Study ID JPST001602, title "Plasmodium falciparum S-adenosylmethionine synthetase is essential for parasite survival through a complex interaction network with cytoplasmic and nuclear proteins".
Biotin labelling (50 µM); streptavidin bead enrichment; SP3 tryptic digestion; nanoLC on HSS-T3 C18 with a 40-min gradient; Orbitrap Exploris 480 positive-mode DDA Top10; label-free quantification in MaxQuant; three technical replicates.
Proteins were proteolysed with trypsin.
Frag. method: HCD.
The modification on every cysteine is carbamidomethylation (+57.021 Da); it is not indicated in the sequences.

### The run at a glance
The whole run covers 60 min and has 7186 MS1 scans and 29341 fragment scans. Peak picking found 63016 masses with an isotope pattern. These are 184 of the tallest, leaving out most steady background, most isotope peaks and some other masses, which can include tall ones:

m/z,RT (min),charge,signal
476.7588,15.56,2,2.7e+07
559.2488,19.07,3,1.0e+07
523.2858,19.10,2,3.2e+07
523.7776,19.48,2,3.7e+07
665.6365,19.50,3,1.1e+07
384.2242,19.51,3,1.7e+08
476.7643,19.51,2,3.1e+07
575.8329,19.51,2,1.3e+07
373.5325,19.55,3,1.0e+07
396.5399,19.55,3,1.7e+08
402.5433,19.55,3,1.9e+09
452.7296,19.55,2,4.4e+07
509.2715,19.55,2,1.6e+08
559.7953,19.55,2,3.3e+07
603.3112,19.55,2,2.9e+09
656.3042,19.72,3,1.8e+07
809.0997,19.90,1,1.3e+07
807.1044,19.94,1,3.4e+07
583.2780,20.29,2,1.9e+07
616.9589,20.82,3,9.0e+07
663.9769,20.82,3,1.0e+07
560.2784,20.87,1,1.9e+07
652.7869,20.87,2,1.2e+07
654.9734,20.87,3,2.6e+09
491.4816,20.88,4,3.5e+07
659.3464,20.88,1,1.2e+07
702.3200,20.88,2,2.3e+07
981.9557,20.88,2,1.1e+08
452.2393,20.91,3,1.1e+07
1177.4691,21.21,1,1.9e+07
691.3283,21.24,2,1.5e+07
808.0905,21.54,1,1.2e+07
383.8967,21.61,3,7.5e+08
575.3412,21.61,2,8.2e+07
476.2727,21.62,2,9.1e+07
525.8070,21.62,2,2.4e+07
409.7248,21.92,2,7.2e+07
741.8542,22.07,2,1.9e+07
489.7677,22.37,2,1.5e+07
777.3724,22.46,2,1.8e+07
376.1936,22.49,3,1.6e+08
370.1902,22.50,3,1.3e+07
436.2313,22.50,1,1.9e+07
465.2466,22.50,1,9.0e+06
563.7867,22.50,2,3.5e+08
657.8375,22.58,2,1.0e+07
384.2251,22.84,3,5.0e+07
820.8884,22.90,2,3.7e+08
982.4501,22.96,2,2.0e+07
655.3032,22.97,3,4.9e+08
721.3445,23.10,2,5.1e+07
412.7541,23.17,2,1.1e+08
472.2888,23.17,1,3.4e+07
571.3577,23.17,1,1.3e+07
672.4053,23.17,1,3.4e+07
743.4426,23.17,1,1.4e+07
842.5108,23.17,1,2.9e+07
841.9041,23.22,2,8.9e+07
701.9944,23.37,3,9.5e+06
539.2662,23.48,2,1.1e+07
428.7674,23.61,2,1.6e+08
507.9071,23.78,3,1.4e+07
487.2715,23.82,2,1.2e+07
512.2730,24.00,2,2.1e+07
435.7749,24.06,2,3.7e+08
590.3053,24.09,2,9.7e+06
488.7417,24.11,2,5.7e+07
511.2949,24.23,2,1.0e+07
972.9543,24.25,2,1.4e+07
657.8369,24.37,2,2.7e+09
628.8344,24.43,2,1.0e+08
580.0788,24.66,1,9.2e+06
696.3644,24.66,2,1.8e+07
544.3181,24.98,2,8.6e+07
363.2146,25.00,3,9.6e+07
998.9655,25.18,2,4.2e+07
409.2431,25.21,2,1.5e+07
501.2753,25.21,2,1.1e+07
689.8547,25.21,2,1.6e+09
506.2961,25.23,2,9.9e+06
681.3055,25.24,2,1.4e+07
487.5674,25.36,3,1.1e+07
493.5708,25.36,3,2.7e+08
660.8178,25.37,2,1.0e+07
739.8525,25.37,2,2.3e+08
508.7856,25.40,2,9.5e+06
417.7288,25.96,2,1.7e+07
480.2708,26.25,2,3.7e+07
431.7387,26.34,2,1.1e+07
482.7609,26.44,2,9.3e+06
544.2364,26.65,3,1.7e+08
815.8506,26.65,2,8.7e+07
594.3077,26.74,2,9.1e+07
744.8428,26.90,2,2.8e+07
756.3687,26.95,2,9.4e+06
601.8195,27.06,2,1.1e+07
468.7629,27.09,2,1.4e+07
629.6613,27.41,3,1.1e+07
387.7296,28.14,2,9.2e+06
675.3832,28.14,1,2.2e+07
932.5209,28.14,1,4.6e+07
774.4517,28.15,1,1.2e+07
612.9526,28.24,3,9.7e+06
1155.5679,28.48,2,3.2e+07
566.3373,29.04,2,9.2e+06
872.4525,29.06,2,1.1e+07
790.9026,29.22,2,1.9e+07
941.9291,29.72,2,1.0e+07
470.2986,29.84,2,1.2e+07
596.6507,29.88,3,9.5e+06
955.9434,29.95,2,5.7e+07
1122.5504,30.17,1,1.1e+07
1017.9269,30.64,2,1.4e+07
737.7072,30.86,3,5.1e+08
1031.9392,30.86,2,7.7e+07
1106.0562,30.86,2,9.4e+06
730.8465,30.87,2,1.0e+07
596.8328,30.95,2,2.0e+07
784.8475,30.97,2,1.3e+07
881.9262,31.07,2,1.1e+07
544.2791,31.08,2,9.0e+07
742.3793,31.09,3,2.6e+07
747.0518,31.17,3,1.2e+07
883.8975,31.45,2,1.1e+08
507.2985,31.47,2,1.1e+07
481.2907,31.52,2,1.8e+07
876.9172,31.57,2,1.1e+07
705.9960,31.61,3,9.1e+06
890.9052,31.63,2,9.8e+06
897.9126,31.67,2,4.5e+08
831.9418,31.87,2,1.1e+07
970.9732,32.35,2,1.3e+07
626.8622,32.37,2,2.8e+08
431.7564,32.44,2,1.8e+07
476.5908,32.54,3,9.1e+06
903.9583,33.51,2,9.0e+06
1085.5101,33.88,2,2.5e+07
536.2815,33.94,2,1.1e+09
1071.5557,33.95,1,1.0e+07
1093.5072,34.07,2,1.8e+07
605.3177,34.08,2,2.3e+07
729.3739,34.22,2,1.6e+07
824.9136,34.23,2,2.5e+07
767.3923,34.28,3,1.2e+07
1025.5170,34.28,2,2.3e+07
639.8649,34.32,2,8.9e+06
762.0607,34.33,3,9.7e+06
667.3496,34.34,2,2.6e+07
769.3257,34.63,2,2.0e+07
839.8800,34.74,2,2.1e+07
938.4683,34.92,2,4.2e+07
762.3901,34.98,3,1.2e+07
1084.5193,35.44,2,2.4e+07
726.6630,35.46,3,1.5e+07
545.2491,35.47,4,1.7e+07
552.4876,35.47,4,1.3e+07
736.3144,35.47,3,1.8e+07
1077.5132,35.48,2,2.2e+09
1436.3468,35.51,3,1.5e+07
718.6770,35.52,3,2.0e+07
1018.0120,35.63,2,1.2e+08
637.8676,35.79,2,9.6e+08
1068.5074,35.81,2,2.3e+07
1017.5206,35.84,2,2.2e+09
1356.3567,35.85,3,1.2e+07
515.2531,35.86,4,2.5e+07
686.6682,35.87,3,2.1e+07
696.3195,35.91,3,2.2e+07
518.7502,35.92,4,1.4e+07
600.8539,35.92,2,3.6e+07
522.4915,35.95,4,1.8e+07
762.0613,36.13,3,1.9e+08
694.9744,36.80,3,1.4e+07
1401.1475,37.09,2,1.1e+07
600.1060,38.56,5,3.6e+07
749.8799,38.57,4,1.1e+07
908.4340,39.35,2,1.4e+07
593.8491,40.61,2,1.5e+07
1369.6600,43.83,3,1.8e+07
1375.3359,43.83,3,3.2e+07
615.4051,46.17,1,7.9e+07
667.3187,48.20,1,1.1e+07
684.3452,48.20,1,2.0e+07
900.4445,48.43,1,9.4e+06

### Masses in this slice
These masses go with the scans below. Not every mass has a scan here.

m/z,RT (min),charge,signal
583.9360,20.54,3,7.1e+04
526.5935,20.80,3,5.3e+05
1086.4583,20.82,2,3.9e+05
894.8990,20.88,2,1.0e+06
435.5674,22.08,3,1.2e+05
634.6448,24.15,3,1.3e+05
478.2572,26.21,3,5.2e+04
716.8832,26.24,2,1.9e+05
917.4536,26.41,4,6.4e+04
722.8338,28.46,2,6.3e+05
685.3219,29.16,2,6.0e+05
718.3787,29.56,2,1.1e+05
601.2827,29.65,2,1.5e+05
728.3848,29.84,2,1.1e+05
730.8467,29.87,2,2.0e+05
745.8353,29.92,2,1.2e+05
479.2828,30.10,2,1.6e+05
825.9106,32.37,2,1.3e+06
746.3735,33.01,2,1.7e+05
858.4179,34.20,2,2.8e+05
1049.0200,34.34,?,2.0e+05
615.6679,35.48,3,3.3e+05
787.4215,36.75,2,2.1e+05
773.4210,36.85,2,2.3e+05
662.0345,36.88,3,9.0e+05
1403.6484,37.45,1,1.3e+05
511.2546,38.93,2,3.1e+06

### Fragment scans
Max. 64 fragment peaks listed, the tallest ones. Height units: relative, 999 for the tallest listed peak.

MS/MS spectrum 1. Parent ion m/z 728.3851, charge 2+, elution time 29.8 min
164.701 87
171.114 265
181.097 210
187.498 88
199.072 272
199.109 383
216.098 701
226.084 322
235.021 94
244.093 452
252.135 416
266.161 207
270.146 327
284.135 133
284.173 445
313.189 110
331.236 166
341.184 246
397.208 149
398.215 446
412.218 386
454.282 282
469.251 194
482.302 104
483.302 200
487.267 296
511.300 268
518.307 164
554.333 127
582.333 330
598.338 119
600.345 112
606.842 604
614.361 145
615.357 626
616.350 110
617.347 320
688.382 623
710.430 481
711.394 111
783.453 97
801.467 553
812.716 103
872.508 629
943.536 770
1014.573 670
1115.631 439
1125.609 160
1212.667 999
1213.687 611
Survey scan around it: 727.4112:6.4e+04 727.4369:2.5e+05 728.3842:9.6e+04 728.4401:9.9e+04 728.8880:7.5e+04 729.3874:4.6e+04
ID: NEPTAAAIAYGLHK
Conf.: confident
Identified fragments: 1212.667 = y12; 943.536 = y9; 216.098 = a2; 1014.573 = y10; 872.508 = y8; 688.382 = y6; 606.842 = y12^2+; 801.467 = y7; 244.093 = b2; 284.173 = y2; 1115.631 = y11; 252.135 = int. PTA-18; 412.218 = int. PTAAA; 199.109 = int. PT; 270.146 = int. PTA; 226.084 = b2-18; 617.347 = y5; 454.282 = y4; 171.114 = int. GL; 341.184 = int. PTAA; 181.097 = int. PT-18; 266.161 = y2-18; 598.338 = y12-17^2+

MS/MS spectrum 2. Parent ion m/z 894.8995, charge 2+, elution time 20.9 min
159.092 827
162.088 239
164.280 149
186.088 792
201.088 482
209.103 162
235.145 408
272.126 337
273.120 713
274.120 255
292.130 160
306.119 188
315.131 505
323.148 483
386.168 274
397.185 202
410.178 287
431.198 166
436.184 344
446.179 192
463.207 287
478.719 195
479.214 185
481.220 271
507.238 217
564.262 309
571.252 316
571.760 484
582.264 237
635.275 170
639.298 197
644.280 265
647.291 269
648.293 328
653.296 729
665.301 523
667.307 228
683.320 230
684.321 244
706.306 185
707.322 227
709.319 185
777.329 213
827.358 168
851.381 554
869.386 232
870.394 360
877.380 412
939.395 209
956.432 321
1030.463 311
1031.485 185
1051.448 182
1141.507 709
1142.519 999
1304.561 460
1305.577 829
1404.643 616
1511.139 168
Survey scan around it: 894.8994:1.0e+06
ID: unknown

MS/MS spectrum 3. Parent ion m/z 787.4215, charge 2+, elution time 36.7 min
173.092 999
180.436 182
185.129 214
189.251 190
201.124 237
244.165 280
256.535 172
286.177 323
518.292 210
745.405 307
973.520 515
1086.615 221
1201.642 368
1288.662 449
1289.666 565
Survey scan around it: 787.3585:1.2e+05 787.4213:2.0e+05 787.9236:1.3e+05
ID: TALSDIEVNLEEIK
Conf.: confident
Identified fragments: 173.092 = b2; 1289.666 = y11 M+1; 973.520 = y8; 1288.662 = y11; 1201.642 = y10; 286.177 = b3; 745.405 = y6; 201.124 = int. LS; 1086.615 = y9; 185.129 = int. AL; 518.292 = y4

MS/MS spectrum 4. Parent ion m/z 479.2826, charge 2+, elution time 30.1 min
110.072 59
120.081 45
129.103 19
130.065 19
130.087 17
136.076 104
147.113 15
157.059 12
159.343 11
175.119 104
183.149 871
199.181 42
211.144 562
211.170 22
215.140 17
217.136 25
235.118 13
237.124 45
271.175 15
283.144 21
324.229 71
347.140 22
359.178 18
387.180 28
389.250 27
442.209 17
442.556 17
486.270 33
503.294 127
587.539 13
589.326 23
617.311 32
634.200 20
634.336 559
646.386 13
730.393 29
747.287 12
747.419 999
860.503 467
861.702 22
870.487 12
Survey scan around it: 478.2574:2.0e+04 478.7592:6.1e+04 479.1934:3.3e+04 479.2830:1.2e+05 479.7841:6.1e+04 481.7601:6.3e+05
ID: PLIMNTIR
Conf.: confident
Identified fragments: 747.419 = y6; 183.149 = a2; 211.144 = b2; 634.336 = y5; 860.503 = y7; 503.294 = y4; 175.119 = y1; 324.229 = b3; 486.270 = y4-17; 617.311 = y5-17; 730.393 = y6-17; 389.250 = y3; 347.140 = int. MNT; 359.178 = int. IMN; 215.140 = int. TI; 271.175 = y2-17

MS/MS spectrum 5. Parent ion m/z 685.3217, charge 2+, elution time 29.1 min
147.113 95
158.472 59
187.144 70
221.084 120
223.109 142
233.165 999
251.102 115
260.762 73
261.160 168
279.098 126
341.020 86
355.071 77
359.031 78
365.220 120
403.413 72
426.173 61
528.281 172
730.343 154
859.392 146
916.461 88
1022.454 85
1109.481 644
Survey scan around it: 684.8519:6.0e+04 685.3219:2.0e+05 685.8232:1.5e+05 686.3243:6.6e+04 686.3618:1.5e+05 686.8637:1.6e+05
ID: FISYESDYFAK
Conf.: confident
Identified fragments: 233.165 = a2; 1109.481 = y9; 528.281 = y4; 261.160 = b2; 730.343 = y6; 859.392 = y7; 223.109 = int. SY-28; 279.098 = int. DY; 365.220 = y3; 251.102 = int. SY; 147.113 = y1; 1022.454 = y8

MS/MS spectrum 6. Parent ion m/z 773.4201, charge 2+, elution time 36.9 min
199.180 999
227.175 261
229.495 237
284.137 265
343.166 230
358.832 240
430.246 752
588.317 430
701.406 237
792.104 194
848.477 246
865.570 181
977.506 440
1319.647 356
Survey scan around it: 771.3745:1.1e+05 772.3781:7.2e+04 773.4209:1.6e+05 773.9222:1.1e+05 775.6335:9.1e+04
ID: IIENVEFISAPWK
Conf.: confident
Identified fragments: 199.180 = a2; 430.246 = y3; 977.506 = y8; 588.317 = y5; 1319.647 = y11; 227.175 = b2; 848.477 = y7; 701.406 = y6

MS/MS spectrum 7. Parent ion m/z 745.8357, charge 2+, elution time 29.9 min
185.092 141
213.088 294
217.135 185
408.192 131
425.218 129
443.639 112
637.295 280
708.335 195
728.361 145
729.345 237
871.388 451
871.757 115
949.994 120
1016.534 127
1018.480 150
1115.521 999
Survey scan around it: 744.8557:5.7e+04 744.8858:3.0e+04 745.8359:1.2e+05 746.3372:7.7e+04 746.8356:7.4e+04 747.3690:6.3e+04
ID: DPYPFYAPDSYR
Conf.: confident
Identified fragments: 1115.521 = y9; 871.388 = y7; 213.088 = b2; 637.295 = y5; 708.335 = y6; 1018.480 = y8; 185.092 = a2; 408.192 = y3-17; 425.218 = y3

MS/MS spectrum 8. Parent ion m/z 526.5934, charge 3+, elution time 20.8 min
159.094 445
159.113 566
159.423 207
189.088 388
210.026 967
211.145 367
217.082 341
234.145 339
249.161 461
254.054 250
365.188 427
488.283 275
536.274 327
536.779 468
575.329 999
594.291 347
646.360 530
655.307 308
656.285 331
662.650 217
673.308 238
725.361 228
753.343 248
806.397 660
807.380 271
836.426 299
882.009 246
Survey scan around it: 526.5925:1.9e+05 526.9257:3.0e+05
ID: QKEAESVCAPIMSK
Conf.: confident
Identified fragments: 575.329 = y5; 806.397 = y7; 646.360 = y6; 365.188 = y3; 234.145 = y2; 656.285 = b6-17; 655.307 = b6-18; 673.308 = b6; 725.361 = y13^2+

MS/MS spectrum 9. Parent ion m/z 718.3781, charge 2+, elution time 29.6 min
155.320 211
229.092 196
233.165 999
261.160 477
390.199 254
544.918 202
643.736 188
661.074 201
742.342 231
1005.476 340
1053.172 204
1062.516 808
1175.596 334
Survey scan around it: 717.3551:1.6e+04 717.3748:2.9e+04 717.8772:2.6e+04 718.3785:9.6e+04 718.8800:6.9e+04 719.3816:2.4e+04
ID: LFIGGLNTETNEK
Conf.: fairly confident
Identified fragments: 233.165 = a2; 1062.516 = y10; 261.160 = b2; 1005.476 = y9; 1175.596 = y11; 390.199 = y3

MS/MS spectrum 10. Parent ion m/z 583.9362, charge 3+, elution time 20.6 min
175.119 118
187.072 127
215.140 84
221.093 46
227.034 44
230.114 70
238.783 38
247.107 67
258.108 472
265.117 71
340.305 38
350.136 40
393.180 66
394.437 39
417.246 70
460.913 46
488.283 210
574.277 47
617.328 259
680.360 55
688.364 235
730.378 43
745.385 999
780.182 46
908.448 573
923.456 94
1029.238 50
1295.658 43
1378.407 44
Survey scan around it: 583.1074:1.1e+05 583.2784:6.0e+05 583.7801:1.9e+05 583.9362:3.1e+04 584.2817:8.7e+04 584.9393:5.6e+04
ID: unknown

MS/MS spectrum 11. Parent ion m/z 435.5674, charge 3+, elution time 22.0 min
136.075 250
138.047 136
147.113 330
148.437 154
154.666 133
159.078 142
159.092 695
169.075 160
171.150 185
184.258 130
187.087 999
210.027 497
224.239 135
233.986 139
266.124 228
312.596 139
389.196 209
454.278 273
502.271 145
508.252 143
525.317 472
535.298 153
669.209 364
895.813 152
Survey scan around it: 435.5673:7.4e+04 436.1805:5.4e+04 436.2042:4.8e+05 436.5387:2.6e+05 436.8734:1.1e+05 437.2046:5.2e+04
ID: no confident match

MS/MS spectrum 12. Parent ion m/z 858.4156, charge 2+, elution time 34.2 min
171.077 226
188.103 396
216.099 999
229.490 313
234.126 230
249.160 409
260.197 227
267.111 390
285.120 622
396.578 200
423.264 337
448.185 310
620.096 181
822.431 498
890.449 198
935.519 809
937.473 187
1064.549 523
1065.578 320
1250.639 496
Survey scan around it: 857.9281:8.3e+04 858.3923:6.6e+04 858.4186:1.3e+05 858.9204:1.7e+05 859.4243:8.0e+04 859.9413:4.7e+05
ID: NTSYWEIGENVYLK
Conf.: fairly confident
Identified fragments: 216.099 = b2; 935.519 = y8; 285.120 = b3-18; 1064.549 = y9; 822.431 = y7; 1250.639 = y10; 188.103 = a2; 423.264 = y3; 448.185 = b4-18; 260.197 = y2

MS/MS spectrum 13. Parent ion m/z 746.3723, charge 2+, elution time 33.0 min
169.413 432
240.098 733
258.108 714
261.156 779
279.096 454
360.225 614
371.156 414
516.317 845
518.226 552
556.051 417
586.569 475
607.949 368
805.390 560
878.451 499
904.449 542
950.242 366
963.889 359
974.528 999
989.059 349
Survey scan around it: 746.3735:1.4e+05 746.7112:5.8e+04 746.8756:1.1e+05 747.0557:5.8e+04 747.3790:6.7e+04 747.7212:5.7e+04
ID: (ac)-AEQFTEDIGVVNK
Conf.: fairly confident
Identified fragments: 974.528 = y9; 516.317 = y5; 261.156 = y2; 240.098 = int. EQ-18; 258.108 = int. EQ; 360.225 = y3; 518.226 = b4; 371.156 = b3

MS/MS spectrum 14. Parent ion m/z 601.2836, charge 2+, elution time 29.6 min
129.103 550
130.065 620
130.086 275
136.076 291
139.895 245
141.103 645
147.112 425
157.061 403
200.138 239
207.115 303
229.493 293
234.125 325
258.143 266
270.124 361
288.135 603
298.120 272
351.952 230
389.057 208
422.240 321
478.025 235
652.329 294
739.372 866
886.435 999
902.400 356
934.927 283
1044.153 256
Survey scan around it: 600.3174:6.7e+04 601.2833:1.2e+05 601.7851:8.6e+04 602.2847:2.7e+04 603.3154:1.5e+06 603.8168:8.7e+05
ID: EWFSETFQK
Conf.: fairly confident
Identified fragments: 886.435 = y7; 739.372 = y6; 288.135 = a2; 129.103 = y1-18; 147.112 = y1; 422.240 = y3; 652.329 = y5; 130.086 = y1-17; 298.120 = b2-18; 258.143 = y2-17

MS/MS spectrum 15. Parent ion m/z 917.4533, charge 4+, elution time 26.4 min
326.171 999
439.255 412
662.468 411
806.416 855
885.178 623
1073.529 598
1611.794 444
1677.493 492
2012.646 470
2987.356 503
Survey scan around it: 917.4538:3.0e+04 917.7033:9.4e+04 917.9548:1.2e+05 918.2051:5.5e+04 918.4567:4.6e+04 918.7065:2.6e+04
ID: IPDLVTDENEKTNVEETQPVENVNNVNDDVRK
Conf.: tentative
Identified fragments: 326.171 = b3; 806.416 = y14^2+; 1073.529 = y9; 1611.794 = y14; 439.255 = b4

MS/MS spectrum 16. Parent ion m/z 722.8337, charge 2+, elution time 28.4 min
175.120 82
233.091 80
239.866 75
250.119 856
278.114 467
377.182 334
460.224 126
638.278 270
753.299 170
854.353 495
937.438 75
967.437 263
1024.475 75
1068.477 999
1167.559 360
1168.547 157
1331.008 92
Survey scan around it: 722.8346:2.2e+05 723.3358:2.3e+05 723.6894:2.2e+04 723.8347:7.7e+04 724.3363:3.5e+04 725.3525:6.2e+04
ID: NYVTITDSMMNR
Conf.: confident
Identified fragments: 1068.477 = y9; 250.119 = a2; 854.353 = y7; 278.114 = b2; 1167.559 = y10; 377.182 = b3; 638.278 = y5; 967.437 = y8; 753.299 = y6; 460.224 = b4-18; 175.120 = y1

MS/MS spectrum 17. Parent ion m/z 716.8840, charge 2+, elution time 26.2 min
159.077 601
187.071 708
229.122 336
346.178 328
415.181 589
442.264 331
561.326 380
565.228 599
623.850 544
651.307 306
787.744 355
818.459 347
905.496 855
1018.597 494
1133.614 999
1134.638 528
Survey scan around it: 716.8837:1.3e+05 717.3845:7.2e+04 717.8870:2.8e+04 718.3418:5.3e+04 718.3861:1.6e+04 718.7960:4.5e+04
ID: DAIDLSEKLEATK
Conf.: confident
Identified fragments: 1133.614 = y10; 905.496 = y8; 187.071 = b2; 159.077 = a2; 415.181 = b4; 623.850 = y11^2+; 1018.597 = y9; 561.326 = y5; 818.459 = y7; 442.264 = int. KLEA

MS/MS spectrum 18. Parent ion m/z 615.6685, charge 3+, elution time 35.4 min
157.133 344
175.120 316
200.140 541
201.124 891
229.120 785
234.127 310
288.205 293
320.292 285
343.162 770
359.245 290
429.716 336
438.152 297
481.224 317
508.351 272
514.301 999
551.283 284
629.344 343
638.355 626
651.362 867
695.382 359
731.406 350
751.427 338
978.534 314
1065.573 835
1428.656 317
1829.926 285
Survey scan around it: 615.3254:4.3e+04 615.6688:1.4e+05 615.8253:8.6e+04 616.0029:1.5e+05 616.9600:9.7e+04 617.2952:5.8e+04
ID: VENINPLSDIVHPELR
Conf.: confident
Identified fragments: 514.301 = y4; 201.124 = a2; 651.362 = y5; 1065.573 = y9; 229.120 = b2; 343.162 = b3; 638.355 = y11^2+; 695.382 = y12^2+; 175.120 = y1; 978.534 = y8; 288.205 = y2

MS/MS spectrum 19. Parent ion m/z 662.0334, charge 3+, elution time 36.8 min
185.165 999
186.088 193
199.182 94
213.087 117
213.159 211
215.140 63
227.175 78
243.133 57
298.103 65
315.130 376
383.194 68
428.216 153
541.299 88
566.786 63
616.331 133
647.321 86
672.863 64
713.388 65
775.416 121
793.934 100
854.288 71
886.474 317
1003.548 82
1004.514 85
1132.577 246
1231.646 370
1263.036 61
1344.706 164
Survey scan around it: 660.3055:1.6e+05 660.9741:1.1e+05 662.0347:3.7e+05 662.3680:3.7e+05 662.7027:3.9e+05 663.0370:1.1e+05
ID: VIGQEIIVEEVKEEIEK
Conf.: confident
Identified fragments: 185.165 = a2; 315.130 = int. GQE; 1231.646 = y10; 886.474 = y15^2+; 1132.577 = y9; 213.159 = b2; 186.088 = int. GQ; 1344.706 = y11; 428.216 = int. IGQE; 616.331 = y10^2+; 775.416 = y6; 793.934 = y13^2+; 199.182 = int. II-28; 647.321 = y5; 1003.548 = y8; 227.175 = int. II; 672.863 = y11^2+; 215.140 = int. EI-28; 566.786 = y9^2+; 243.133 = int. EI

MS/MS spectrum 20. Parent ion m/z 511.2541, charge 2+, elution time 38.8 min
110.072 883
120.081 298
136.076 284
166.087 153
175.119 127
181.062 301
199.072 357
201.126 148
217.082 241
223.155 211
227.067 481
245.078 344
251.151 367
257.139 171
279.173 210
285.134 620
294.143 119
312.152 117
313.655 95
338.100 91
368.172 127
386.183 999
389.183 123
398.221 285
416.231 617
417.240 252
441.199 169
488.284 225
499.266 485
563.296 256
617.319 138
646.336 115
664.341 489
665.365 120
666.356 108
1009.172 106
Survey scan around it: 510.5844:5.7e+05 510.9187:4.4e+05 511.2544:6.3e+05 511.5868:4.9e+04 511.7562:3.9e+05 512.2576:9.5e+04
ID: EDITFHLF
Conf.: confident
Identified fragments: 386.183 = int. TFH; 110.072 = H immonium; 285.134 = int. FH; 416.231 = y3; 664.341 = y5; 499.266 = int. ITFH; 227.067 = b2-18; 251.151 = int. HL; 245.078 = b2; 120.081 = F immonium; 398.221 = y3-18; 563.296 = y4; 217.082 = a2; 223.155 = int. HL-28; 279.173 = y2; 257.139 = int. FH-28; 441.199 = b4-18; 166.087 = y1; 368.172 = int. TFH-18; 646.336 = y5-18

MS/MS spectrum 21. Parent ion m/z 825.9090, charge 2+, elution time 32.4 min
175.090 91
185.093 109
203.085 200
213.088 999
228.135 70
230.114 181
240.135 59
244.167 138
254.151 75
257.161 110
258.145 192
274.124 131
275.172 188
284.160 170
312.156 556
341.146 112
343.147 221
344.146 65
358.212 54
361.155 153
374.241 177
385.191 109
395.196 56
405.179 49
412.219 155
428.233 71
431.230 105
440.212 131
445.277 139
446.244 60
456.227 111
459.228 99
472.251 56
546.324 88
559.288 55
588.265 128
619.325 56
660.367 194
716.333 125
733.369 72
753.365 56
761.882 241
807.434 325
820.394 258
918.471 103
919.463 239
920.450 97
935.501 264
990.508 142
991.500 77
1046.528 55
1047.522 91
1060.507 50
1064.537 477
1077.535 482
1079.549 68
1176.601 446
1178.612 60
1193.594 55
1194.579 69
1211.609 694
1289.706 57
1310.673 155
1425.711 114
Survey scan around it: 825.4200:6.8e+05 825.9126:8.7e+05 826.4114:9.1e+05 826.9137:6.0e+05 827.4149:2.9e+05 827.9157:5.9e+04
ID: MAASIVSAVSNFNNPK as its M+1 isotope
Conf.: fairly confident
Identified fragments: 1077.535 = y10; 1176.601 = y11; 820.394 = y7; 919.463 = y8; 343.147 = b4-18; 203.085 = b2; 258.145 = int. VSA; 230.114 = int. AAS; 361.155 = b4; 990.508 = y9; 244.167 = y2; 274.124 = b3; 716.333 = y6-17; 456.227 = b5-18; 175.090 = a2; 733.369 = y6; 240.135 = int. VSA-18; 1289.706 = y12; 472.251 = y4; 619.325 = y5; 358.212 = y3; 1060.507 = y10-17

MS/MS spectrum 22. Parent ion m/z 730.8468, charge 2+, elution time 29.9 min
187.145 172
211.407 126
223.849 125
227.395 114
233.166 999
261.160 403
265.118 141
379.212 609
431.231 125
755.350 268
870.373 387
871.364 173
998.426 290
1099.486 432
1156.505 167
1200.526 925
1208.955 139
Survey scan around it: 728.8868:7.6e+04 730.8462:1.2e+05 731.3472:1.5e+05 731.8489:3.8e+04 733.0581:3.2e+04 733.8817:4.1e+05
ID: FITTQDNFDGFR
Conf.: confident
Identified fragments: 233.166 = a2; 1200.526 = y10; 379.212 = y3; 1099.486 = y9; 261.160 = b2; 870.373 = y7; 998.426 = y8; 755.350 = y6

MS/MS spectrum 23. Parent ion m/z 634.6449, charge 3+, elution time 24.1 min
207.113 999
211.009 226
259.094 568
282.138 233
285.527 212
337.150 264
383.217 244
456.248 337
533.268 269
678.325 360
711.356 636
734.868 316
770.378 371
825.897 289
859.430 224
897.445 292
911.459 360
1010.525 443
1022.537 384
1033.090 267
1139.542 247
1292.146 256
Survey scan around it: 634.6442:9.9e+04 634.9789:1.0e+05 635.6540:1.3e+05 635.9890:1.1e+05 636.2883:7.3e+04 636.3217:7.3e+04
ID: AYQALTDEISKENYEK
Conf.: fairly confident
Identified fragments: 207.113 = a2; 1010.525 = y8; 770.378 = y13^2+; 678.325 = y11^2+; 734.868 = y12^2+; 897.445 = y7; 825.897 = y14-17^2+; 1139.542 = y9

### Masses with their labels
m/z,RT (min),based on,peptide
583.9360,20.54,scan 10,unknown
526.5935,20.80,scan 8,QKEAESVCAPIMSK
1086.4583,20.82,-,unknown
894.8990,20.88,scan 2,unknown
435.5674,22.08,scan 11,unknown
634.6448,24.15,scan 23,AYQALTDEISKENYEK
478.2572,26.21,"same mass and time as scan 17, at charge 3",DAIDLSEKLEATK
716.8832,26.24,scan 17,DAIDLSEKLEATK
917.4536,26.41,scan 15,IPDLVTDENEKTNVEETQPVENVNNVNDDVRK (uncertain)
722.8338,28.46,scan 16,NYVTITDSMMNR
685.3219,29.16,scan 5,FISYESDYFAK
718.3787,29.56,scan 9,LFIGGLNTETNEK
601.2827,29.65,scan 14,EWFSETFQK
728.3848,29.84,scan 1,NEPTAAAIAYGLHK
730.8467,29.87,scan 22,FITTQDNFDGFR
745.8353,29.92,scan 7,DPYPFYAPDSYR
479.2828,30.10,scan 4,PLIMNTIR
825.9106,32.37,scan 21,MAASIVSAVSNFNNPK as its M+1 isotope
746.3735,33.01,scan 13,(ac)-AEQFTEDIGVVNK
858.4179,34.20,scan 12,NTSYWEIGENVYLK
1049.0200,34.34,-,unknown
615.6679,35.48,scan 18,VENINPLSDIVHPELR
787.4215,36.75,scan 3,TALSDIEVNLEEIK
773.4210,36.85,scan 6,IIENVEFISAPWK
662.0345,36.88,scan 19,VIGQEIIVEEVKEEIEK
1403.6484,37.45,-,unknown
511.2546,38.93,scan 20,EDITFHLF